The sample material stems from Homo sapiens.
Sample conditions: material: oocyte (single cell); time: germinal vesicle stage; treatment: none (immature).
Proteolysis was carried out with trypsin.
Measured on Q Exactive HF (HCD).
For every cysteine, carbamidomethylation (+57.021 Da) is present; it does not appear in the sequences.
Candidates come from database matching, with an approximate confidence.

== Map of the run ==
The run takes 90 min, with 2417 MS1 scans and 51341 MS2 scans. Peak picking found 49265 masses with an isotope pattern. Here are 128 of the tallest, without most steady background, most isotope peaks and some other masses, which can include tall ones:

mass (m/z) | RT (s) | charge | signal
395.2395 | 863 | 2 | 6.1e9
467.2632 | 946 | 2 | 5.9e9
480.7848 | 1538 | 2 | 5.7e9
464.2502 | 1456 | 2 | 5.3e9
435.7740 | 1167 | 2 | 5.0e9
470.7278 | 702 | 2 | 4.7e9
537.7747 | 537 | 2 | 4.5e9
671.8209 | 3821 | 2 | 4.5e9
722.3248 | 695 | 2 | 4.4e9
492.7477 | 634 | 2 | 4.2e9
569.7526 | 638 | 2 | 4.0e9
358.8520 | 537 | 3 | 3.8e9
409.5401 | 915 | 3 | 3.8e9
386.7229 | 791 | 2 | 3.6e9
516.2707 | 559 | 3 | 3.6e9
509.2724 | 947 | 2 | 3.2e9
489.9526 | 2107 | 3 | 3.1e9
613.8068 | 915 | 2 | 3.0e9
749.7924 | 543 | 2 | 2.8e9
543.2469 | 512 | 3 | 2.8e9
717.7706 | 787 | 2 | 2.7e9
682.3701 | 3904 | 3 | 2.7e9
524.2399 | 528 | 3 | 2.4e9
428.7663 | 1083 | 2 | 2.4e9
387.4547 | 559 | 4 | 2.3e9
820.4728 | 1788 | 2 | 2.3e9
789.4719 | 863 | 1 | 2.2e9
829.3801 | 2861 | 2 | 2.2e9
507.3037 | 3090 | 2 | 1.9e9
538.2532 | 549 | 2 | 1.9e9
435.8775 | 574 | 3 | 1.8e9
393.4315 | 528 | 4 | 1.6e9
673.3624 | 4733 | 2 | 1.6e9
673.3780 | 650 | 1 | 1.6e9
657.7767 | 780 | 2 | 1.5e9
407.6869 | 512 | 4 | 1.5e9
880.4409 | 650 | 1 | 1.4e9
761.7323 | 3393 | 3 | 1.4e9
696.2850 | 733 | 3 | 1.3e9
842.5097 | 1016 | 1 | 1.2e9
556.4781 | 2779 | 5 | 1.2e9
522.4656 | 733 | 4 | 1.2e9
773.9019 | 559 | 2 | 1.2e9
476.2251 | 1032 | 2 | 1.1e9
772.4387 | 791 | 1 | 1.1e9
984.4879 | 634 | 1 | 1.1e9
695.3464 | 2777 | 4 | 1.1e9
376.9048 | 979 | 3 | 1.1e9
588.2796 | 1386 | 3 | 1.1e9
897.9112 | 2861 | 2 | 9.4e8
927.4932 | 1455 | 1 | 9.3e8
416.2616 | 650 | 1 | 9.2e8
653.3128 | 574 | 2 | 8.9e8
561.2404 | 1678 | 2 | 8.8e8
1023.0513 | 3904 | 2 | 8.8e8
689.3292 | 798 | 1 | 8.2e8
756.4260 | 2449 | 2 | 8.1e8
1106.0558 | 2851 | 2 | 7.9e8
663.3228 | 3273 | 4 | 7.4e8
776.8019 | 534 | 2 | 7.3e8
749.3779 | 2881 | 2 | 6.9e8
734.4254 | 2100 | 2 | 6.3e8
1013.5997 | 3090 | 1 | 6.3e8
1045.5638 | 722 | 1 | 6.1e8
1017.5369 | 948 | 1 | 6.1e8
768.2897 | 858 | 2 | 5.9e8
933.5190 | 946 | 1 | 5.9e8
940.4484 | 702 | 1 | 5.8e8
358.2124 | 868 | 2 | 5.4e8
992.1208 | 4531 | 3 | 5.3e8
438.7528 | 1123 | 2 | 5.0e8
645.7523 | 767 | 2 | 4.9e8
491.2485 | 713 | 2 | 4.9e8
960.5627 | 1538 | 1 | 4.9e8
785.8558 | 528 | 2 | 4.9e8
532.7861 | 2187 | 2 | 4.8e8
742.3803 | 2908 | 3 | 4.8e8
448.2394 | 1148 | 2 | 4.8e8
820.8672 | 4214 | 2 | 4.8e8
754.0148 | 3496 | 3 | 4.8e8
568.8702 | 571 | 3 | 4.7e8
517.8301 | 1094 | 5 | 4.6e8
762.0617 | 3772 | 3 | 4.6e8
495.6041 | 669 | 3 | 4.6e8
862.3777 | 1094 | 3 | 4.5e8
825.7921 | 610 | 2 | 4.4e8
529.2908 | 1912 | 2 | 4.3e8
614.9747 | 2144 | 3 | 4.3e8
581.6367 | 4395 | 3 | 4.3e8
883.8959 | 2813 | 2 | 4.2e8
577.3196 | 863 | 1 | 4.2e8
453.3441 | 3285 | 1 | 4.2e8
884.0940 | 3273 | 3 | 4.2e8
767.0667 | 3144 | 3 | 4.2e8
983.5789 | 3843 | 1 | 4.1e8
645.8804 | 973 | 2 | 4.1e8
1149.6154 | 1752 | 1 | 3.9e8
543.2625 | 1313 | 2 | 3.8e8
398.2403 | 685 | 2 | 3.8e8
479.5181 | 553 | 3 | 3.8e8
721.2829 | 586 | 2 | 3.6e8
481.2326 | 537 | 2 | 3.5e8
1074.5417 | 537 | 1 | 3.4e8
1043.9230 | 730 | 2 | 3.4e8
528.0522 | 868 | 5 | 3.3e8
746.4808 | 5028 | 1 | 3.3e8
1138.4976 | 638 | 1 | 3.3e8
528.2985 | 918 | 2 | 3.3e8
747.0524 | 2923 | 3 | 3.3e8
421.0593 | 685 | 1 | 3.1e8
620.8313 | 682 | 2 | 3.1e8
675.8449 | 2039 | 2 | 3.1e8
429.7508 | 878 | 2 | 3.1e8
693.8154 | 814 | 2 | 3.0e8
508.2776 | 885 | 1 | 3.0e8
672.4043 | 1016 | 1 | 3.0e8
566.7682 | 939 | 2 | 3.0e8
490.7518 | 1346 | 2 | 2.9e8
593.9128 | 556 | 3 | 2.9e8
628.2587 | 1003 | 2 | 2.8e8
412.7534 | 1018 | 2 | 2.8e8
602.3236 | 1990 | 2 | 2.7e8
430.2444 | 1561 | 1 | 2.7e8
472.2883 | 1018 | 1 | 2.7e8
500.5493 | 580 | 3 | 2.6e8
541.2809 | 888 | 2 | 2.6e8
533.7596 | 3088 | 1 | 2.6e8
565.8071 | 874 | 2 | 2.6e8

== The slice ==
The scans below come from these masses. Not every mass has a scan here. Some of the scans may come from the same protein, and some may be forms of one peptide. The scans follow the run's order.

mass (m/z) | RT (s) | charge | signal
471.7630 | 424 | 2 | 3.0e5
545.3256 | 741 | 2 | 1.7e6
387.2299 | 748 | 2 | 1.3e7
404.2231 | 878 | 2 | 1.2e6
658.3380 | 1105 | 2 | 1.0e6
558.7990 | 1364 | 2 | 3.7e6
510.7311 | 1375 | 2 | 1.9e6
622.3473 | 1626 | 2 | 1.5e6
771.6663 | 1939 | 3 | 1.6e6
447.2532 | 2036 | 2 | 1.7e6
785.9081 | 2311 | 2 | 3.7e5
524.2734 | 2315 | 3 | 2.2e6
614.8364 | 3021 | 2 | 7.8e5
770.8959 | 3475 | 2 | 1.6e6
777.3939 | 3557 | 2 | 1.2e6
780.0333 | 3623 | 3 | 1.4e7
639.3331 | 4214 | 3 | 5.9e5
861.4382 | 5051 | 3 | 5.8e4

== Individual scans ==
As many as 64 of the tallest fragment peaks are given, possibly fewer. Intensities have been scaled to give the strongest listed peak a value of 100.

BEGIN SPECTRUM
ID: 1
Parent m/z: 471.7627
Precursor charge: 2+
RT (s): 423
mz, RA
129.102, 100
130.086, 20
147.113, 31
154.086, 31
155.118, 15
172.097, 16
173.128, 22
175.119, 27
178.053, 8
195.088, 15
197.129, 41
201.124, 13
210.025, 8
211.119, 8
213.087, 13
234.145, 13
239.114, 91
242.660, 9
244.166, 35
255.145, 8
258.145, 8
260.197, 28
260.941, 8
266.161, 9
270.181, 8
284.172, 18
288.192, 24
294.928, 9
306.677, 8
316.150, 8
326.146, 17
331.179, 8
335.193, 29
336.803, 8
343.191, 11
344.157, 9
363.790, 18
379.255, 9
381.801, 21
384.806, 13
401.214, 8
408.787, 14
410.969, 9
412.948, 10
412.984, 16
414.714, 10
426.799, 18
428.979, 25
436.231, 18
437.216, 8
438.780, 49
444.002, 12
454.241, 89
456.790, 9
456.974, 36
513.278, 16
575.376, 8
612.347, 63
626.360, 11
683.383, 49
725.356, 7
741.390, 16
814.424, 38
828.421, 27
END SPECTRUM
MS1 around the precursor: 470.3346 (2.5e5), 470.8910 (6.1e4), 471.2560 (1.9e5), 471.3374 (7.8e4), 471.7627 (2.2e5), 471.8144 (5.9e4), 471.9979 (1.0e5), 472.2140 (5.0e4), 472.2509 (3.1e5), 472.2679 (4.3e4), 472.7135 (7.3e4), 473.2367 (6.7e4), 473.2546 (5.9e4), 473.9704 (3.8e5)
Top candidate: KMAPATAPR
Assignment confidence: 0.90
Peaks accounted for:
y1	175.119
y6	612.347
y6 2+	306.677
y7	683.383
y8	814.424
b3	331.179
y2-NH3	255.145
Probable second peptide in the scan: LSDLTQHK, 2+, precursor 471.26. Ions: y1 147.113, b2 201.124, y2 284.172, b3 316.150, y4 513.278, y5 626.360, y6 741.390, y7 828.421

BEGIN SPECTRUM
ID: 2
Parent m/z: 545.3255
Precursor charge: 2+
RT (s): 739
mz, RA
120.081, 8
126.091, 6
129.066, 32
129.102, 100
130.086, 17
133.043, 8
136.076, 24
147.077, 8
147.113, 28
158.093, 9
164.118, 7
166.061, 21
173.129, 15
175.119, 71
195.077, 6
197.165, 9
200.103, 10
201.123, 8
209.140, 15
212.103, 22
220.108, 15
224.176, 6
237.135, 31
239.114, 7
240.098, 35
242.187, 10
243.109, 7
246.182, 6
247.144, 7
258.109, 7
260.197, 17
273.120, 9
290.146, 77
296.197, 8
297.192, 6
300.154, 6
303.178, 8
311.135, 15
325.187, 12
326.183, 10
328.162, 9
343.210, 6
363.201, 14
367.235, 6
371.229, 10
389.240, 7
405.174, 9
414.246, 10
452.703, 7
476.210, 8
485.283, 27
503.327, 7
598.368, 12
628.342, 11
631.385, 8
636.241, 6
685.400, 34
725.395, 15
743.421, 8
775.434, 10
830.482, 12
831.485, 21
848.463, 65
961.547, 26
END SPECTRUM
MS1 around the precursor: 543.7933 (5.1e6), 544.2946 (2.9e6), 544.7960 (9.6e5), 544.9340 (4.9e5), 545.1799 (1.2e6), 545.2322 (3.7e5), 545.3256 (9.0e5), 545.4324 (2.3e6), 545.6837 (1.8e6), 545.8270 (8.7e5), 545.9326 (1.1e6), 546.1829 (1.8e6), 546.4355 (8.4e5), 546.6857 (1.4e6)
Top candidate: KLYSIAAPAR
Assignment confidence: 0.99
Peaks accounted for:
y1	175.119
y3	343.210
y4	414.246
y5	485.283
y6	598.368
y7	685.400
y8	848.463
y9	961.547
b2	242.187
y1-NH3	158.093
y3-NH3	326.183
b2-H2O	224.176
imm Y	136.076

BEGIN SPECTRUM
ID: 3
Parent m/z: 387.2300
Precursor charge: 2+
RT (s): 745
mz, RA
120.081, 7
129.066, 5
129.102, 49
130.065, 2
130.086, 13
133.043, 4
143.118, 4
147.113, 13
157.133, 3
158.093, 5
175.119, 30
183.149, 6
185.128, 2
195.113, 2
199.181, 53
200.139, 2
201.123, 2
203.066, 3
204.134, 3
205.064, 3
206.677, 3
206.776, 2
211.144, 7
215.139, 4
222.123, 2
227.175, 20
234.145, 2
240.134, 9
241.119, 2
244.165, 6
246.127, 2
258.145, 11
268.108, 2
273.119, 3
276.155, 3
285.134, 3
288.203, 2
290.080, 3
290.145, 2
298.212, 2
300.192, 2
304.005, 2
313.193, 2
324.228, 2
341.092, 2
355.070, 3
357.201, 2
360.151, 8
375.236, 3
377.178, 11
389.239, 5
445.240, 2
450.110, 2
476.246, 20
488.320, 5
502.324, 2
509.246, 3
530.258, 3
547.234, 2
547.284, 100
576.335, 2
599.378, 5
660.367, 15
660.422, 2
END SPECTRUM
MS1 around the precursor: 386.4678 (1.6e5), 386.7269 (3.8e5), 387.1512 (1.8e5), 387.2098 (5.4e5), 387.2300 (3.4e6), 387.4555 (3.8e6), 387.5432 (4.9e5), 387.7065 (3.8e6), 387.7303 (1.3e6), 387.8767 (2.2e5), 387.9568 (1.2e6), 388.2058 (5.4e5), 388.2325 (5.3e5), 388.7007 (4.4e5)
Top candidate: LLAVSDR
Assignment confidence: 0.99
Peaks accounted for:
y1	175.119
y2	290.145
y3	377.178
y4	476.246
y5	547.284
y6	660.367
b2	227.175
b3	298.212
y1-NH3	158.093
y2-NH3	273.119
y3-NH3	360.151
y5-NH3	530.258
a2	199.181
int. LA-CO	157.133
int. LA	185.128
int. SD	203.066
int. AVS-H2O	240.134
int. AVS	258.145

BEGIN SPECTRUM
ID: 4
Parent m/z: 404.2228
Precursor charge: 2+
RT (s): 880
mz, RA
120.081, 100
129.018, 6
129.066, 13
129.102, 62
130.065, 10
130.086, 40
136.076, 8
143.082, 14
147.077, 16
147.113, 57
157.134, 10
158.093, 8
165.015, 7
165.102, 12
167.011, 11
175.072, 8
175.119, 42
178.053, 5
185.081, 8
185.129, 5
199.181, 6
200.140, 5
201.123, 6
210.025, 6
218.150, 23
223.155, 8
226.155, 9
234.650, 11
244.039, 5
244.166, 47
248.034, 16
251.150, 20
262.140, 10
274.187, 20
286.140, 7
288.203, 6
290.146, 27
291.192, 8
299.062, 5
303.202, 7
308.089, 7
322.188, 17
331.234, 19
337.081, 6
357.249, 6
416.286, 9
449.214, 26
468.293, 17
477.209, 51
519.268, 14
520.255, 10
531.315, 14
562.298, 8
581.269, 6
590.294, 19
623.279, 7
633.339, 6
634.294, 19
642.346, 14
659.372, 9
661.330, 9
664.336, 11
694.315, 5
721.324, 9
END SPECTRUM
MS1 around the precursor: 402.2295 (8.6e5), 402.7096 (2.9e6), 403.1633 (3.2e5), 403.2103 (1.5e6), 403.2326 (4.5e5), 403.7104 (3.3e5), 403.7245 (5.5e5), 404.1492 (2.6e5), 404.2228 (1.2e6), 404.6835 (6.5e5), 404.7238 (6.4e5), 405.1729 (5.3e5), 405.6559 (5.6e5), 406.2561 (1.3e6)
Top candidate: (pyro)-QDIHLAK
Assignment confidence: 0.99
Peaks accounted for:
y1	147.113
y2	218.150
y3	331.234
y4	468.293
y4 2+	234.650
y5 2+	291.192
b4	477.209
b5	590.294
b6	661.330
y1-H2O	129.102
y1-NH3	130.086
y2-H2O	200.140
y2-NH3	201.123
a4	449.214
a5	562.298
a6	633.339
int. HLA	322.188

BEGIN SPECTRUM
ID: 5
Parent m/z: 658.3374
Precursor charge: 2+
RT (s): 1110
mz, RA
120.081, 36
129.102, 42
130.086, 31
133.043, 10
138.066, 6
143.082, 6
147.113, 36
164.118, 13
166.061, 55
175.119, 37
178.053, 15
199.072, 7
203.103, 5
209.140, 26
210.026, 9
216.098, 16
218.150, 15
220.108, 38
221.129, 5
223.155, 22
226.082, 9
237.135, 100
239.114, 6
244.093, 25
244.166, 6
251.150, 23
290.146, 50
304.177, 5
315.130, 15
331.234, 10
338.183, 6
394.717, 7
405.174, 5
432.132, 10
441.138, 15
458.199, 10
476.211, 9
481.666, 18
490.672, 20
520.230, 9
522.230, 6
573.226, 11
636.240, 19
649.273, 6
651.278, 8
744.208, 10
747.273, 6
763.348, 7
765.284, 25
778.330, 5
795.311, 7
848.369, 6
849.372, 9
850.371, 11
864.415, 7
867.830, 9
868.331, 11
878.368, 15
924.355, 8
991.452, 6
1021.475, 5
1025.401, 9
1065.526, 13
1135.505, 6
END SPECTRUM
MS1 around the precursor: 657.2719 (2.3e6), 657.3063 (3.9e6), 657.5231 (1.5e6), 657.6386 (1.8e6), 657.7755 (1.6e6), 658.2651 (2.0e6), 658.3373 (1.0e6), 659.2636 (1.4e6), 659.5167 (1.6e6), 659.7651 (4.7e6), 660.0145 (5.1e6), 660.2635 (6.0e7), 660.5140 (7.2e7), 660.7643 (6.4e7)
Top candidate: HLATSDMLAAASK
Assignment confidence: 0.60
Peaks accounted for:
y1	147.113
y11	1065.526
b2	251.150
y1-H2O	129.102
y1-NH3	130.086
b3-H2O	304.177
a2	223.155

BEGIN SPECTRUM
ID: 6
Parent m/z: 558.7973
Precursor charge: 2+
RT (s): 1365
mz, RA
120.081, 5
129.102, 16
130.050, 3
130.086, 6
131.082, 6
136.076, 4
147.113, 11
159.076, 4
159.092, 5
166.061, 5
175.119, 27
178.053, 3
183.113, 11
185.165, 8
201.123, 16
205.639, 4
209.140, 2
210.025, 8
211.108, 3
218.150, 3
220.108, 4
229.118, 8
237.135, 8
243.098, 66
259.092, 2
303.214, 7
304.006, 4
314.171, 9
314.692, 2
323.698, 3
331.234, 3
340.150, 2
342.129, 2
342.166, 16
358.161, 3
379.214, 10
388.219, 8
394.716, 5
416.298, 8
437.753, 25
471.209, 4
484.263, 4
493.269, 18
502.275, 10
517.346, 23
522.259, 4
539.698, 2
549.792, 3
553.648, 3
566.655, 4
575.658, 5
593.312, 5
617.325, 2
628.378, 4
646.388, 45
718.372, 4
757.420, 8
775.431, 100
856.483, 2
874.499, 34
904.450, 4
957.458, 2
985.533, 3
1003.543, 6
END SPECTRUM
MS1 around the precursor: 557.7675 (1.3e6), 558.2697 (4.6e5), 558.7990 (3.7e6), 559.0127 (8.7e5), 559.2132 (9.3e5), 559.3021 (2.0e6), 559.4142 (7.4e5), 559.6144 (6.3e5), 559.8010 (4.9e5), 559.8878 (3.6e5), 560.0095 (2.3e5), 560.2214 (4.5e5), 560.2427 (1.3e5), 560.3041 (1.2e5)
Top candidate: (ac)-AEVEETLKR
Assignment confidence: 0.99
Peaks accounted for:
y1	175.119
y2	303.214
y3	416.298
y4	517.346
y5	646.388
y5 2+	323.698
y6	775.431
y6 2+	388.219
y7	874.499
y7 2+	437.753
y8	1003.543
y8 2+	502.275
b2	243.098
b3	342.166
b4	471.209
y5-H2O	628.378
y5-H2O 2+	314.692
y6-H2O	757.420
y6-H2O 2+	379.214
y7-H2O	856.483
y8-H2O	985.533
y8-H2O 2+	493.269
a3	314.171
precursor-H2O 2+	549.792
int. EV-CO	201.123
int. EV-H2O	211.108
int. EV	229.118
int. EE	259.092
int. EVE-H2O	340.150
int. EVE	358.161

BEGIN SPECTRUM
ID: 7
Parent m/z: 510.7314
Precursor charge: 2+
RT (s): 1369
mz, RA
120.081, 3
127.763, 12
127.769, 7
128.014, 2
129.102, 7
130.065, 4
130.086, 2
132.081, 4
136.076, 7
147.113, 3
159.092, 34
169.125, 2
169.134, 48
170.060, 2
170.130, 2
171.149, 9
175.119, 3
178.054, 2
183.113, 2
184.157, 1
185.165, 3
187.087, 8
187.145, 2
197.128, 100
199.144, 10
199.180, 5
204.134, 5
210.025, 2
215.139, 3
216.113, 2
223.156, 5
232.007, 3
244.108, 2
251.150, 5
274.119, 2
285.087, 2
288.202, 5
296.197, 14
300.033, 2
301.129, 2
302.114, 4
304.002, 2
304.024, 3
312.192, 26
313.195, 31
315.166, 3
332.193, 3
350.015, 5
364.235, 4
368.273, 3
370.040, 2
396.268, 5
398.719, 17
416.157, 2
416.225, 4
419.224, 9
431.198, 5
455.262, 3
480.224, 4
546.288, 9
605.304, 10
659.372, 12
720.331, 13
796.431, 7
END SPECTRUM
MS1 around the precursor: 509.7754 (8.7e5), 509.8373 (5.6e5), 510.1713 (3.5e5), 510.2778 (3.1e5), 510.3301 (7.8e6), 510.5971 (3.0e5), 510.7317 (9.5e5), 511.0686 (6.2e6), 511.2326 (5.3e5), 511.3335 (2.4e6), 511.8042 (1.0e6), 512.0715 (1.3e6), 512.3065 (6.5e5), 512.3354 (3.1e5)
Top candidate: GGWDWSQGK
Assignment confidence: 0.99
Peaks accounted for:
y1	147.113
y2	204.134
y3	332.193
y4	419.224
y5	605.304
y6	720.331
b3	301.129
b4	416.157
y1-H2O	129.102
y1-NH3	130.086
y3-NH3	315.166
imm W	159.092

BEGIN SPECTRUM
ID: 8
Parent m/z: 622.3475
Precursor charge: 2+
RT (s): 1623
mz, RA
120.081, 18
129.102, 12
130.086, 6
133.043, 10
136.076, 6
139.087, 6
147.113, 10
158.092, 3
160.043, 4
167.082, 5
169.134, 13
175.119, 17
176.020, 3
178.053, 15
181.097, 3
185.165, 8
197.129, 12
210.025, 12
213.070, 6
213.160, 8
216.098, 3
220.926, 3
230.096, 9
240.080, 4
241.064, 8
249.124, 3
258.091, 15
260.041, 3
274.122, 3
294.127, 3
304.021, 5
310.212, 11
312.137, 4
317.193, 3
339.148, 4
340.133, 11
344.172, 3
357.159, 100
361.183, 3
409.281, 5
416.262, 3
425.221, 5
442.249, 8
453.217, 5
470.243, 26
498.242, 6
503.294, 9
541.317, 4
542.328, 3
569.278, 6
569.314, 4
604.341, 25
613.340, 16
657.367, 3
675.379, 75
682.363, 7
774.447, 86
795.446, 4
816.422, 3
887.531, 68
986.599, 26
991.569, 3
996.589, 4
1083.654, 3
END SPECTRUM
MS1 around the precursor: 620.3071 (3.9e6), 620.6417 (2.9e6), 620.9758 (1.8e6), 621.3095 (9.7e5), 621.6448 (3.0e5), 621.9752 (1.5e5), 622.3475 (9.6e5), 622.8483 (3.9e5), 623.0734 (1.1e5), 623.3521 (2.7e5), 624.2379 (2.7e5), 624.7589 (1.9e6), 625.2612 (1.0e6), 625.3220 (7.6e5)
Top candidate: CPVLVATSVAAR
Assignment confidence: 0.99
Peaks accounted for:
y1	175.119
y3	317.193
y4	416.262
y5	503.294
y6	604.341
y7	675.379
y8	774.447
y9	887.531
y10	986.599
y11	1083.654
y11 2+	542.328
b2	258.091
b3	357.159
b4	470.243
b5	569.314
y1-NH3	158.092
y7-H2O	657.367
b2-H2O	240.080
b3-H2O	339.148
a1	133.043
a2	230.096
a4	442.249
a5	541.317
precursor-H2O 2+	613.340
int. PV-CO	169.134
int. VL-CO	185.165
int. PV	197.129
int. VL	213.160
int. PVL	310.212
int. PVLV	409.281

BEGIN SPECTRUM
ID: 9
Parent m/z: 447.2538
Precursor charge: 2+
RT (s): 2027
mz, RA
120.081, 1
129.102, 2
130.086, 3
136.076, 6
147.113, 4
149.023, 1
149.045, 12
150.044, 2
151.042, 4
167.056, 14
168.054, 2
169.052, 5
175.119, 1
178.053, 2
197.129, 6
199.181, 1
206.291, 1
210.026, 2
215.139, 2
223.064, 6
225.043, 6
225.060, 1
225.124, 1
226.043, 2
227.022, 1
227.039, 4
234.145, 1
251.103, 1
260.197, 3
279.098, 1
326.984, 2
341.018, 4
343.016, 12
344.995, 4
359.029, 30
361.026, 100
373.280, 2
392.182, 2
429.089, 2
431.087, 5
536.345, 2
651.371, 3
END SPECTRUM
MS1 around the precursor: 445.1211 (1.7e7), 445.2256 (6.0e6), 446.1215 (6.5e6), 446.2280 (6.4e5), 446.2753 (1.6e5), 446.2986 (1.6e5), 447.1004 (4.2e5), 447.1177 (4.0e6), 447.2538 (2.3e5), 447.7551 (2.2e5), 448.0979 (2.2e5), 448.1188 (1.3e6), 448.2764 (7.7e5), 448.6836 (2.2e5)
Top candidate: ELDYLIK
Assignment confidence: 0.90
Peaks accounted for:
y1	147.113
y2	260.197
y3	373.280
y4	536.345
y5	651.371
y1-H2O	129.102
y1-NH3	130.086
b2-H2O	225.124
a2	215.139
imm Y	136.076

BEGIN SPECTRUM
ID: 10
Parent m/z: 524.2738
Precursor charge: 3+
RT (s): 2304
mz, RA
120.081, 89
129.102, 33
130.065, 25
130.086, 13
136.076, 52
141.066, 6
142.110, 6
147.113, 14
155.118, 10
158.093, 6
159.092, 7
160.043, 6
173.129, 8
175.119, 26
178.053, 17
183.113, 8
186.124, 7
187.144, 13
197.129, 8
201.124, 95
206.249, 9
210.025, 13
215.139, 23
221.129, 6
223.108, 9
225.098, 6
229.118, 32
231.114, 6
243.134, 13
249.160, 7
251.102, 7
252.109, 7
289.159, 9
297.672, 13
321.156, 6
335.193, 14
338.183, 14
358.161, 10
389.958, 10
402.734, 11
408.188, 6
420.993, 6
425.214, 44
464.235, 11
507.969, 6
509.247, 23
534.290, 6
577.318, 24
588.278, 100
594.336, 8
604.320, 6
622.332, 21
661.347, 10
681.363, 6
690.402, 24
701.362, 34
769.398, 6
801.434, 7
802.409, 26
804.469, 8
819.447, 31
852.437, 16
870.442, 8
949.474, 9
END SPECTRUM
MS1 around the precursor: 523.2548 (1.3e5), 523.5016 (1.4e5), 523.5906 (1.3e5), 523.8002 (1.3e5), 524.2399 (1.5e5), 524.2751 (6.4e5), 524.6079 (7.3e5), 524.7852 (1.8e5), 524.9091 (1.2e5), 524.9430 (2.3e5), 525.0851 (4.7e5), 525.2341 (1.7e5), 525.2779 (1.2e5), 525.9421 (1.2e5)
Top candidate: LSHNGIFTLYSYR
Assignment confidence: 0.99
Peaks accounted for:
y1	175.119
y3	425.214
y4	588.278
y5	701.362
y6	802.409
y7	949.474
b2	201.124
b3	338.183
b5	509.247
b6	622.332
b7	769.398
b8	870.442
y1-NH3	158.093
y2-NH3	321.156
y3-NH3	408.188
b2-H2O	183.113
b6-H2O	604.320
b8-H2O	852.437
a2	173.129
a6	594.336
int. TL-CO	187.144
int. TL-H2O	197.129
int. TL	215.139
int. YS-CO	223.108
int. SH	225.098
int. YS	251.102
int. HN	252.109
imm F	120.081
imm Y	136.076

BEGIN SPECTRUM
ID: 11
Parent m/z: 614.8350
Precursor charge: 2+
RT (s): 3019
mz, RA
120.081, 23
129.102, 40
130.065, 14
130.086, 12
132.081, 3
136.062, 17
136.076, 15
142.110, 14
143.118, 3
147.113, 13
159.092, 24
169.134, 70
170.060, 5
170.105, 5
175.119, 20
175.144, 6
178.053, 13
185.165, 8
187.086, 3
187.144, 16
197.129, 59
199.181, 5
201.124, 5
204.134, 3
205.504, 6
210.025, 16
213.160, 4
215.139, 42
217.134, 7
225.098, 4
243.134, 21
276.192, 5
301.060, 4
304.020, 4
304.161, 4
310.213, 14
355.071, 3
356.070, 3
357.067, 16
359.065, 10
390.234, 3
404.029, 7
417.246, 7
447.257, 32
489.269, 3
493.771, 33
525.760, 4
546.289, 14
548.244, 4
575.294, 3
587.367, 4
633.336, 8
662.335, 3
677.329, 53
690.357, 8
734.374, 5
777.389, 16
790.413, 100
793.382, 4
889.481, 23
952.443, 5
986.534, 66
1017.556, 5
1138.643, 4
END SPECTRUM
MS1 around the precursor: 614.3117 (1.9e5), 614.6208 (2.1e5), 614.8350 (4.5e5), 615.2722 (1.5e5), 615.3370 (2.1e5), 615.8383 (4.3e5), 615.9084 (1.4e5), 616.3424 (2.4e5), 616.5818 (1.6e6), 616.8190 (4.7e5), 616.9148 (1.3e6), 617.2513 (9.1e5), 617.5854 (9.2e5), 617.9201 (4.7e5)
Top candidate: LEPVIMELER
Assignment confidence: 0.99
Peaks accounted for:
y1	175.119
y2	304.161
y3	417.246
y4	546.289
y5	677.329
y6	790.413
y7	889.481
y8	986.534
y8 2+	493.771
b2	243.134
a2	215.139
int. PVI	310.213

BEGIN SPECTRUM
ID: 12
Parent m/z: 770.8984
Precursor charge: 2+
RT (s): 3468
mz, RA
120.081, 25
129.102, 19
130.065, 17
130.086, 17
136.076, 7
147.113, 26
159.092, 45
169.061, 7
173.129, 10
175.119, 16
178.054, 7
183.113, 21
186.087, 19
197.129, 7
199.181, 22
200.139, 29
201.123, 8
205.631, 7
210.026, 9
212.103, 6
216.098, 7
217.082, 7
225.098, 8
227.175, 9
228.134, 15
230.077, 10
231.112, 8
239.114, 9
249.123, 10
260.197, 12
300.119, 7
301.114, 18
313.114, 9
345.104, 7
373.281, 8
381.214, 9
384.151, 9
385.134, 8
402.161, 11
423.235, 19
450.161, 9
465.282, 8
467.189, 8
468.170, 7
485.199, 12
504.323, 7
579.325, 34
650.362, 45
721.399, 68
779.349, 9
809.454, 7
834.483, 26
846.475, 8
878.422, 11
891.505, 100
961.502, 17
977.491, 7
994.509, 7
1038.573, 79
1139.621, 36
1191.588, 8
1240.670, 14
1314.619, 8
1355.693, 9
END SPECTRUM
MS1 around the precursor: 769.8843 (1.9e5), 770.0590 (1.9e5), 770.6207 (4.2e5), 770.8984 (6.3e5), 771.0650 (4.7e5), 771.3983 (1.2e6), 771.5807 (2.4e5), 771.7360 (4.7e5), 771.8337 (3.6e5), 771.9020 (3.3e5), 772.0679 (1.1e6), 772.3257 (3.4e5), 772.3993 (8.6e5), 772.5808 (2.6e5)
Top candidate: ANDTTFGLAAGVFTR
Assignment confidence: 0.90
Peaks accounted for:
y1	175.119
y3	423.235
y5	579.325
y6	650.362
y7	721.399
y8	834.483
y9	891.505
y10	1038.573
y11	1139.621
y12	1240.670
y13	1355.693
b2	186.087
b3	301.114
b4	402.161
b2-NH3	169.061
b4-H2O	384.151
b4-NH3	385.134
b5-H2O	485.199
int. DT	217.082
int. AGV	228.134
int. ND	230.077
int. TF-H2O	231.112
int. TF	249.123
imm F	120.081

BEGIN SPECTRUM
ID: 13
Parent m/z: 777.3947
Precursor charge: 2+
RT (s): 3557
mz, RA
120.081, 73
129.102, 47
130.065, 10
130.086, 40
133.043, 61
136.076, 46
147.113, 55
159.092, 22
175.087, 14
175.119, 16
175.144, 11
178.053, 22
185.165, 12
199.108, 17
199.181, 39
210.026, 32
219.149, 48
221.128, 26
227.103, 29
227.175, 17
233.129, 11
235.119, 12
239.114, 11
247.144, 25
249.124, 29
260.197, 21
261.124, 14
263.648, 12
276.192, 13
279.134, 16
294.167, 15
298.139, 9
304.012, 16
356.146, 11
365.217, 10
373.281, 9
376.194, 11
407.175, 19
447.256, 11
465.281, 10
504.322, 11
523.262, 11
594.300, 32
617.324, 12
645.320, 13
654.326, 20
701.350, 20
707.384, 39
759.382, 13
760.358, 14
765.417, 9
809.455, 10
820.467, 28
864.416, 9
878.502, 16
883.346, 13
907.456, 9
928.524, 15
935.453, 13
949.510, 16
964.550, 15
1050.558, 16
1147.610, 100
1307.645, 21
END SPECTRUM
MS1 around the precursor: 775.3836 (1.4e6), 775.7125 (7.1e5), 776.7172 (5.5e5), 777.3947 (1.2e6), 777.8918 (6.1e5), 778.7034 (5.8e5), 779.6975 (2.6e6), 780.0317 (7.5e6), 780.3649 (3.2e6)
Top candidate: FVCPTEIIAFSNR
Assignment confidence: 0.99
Peaks accounted for:
y1	175.119
y3	376.194
y4	523.262
y5	594.300
y6	707.384
y7	820.467
y8	949.510
y9	1050.558
y10	1147.610
y11	1307.645
y11 2+	654.326
b2	247.144
b3	407.175
y11-H2O 2+	645.320
a2	219.149
imm F	120.081
imm C(cam)	133.043

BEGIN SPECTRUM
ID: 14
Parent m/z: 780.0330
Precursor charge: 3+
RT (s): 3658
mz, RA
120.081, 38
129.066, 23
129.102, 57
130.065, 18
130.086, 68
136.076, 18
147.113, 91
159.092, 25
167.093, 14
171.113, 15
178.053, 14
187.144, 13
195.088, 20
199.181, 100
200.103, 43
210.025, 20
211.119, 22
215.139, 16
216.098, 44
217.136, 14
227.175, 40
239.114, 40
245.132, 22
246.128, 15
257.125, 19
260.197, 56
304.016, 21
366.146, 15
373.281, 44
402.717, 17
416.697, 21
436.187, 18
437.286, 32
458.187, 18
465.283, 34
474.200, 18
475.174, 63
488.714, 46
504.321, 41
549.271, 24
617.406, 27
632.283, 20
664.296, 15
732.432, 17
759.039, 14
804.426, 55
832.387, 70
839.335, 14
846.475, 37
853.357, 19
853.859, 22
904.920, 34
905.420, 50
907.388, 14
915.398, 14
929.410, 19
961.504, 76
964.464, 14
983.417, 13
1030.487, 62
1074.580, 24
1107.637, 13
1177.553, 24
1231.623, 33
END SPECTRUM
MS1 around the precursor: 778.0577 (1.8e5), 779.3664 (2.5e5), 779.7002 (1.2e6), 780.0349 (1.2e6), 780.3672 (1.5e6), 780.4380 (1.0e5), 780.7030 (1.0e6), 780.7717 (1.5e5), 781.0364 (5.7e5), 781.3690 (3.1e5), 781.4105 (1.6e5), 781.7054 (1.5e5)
Top candidate: GAQCLPFSHYFPTPADLCEK
Assignment confidence: 0.90
Peaks accounted for:
y1	147.113
y3	436.187
y4	549.271
y5	664.296
y7	832.387
y7 2+	416.697
y9	1030.487
y10	1177.553
y15 2+	904.920
b2	129.066
b3	257.125
y1-H2O	129.102
y1-NH3	130.086
b3-H2O	239.114
int. PFSHY	632.283
imm F	120.081
imm Y	136.076
y15 2+ isotope	905.420

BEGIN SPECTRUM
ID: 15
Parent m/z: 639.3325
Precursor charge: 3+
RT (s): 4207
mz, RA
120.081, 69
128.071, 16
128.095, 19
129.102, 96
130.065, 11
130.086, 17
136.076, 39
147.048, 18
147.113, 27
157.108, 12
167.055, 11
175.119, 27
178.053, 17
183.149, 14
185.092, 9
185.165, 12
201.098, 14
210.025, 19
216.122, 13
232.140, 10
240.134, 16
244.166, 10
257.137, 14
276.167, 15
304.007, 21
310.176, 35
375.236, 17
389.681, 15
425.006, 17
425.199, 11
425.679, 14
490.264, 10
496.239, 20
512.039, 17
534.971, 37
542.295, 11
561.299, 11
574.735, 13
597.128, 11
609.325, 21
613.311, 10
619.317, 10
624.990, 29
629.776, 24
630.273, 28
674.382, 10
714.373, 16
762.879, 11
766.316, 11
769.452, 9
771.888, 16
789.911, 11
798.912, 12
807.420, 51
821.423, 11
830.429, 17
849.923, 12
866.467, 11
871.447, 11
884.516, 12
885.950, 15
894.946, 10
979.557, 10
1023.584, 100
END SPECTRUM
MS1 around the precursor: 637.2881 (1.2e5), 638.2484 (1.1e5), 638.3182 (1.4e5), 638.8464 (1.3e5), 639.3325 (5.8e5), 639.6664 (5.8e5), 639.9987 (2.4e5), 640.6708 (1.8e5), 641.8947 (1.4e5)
Top candidate: not identified

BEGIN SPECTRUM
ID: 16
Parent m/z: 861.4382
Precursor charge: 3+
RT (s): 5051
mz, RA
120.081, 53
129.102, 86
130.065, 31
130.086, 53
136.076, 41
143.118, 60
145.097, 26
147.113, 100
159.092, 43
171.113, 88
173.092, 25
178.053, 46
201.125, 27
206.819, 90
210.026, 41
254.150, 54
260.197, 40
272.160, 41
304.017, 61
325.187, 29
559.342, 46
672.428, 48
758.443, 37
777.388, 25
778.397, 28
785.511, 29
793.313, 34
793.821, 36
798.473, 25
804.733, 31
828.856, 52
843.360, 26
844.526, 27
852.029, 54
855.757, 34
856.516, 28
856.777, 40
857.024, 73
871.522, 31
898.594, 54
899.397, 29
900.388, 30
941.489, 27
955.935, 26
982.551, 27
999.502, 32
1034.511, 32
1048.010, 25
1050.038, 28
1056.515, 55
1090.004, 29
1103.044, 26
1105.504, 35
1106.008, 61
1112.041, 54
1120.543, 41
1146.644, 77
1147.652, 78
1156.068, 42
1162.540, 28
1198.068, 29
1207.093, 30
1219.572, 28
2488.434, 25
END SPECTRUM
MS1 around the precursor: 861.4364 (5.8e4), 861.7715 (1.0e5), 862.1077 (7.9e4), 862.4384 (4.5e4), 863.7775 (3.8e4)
Top candidate: VATAQDDITGDGTTSNVLIIGELLK and a potassium ion in place of a proton (+37.956 Da), position not fixed by the fragments
Assignment confidence: 0.40
Peaks accounted for:
y1	147.113
y2	260.197
y5	559.342
y6	672.428
y7	785.511
y8	898.594
y18 2+	941.489
y20 2+	1056.515
y21 2+	1120.543
y22 2+	1156.068
y23 3+	804.733
b2	171.113
b3	272.160
y1-H2O	129.102
y1-NH3	130.086
y20-NH3 2+	1048.010
y21-NH3 2+	1112.041
y23-NH3 2+	1198.068
b3-H2O	254.150
b4-H2O	325.187
a2	143.118
precursor-NH3 3+	855.757

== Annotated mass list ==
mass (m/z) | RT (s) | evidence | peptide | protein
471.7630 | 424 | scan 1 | KMAPATAPR | H1-8
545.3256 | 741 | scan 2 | KLYSIAAPAR | ABHD12
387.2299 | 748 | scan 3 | LLAVSDR | PITRM1
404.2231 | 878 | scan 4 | (pyro)-QDIHLAK | SEL1L
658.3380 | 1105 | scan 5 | HLATSDMLAAASK (uncertain) | ERMP1, if the peptide is right
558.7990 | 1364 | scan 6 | (ac)-AEVEETLKR | DYNLRB1 (or a close relative)
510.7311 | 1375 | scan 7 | GGWDWSQGK | IZUMO1R
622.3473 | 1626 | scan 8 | CPVLVATSVAAR | DDX4
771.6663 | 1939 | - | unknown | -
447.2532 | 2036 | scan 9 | ELDYLIK | CAPRIN2
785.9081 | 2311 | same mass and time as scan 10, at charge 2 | LSHNGIFTLYSYR | PITRM1
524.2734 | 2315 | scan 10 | LSHNGIFTLYSYR | PITRM1
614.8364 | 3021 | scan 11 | LEPVIMELER | PFKFB2 (or a close relative)
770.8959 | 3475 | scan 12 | ANDTTFGLAAGVFTR | ALDH9A1
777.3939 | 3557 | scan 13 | FVCPTEIIAFSNR | PRDX2
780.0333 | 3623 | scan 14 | GAQCLPFSHYFPTPADLCEK | IZUMO1R
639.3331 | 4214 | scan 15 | unknown | -
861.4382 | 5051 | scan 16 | VATAQDDITGDGTTSNVLIIGELLK and a potassium ion in place of a proton (+37.956 Da), position not fixed by the fragments (only a guess) | CCT6A, if the peptide is right

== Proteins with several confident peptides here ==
- Scans 3 and 10: 2 peptides of Presequence protease, mitochondrial (PITRM1, Q5JRX3). These scans cover residues 912-924 and 1001-1007 of its 1037 residues.
- Scans 7 and 14: 2 peptides of Sperm-egg fusion protein Juno (IZUMO1R, A6ND01). These scans cover residues 155-163 and 169-188 of its 250 residues.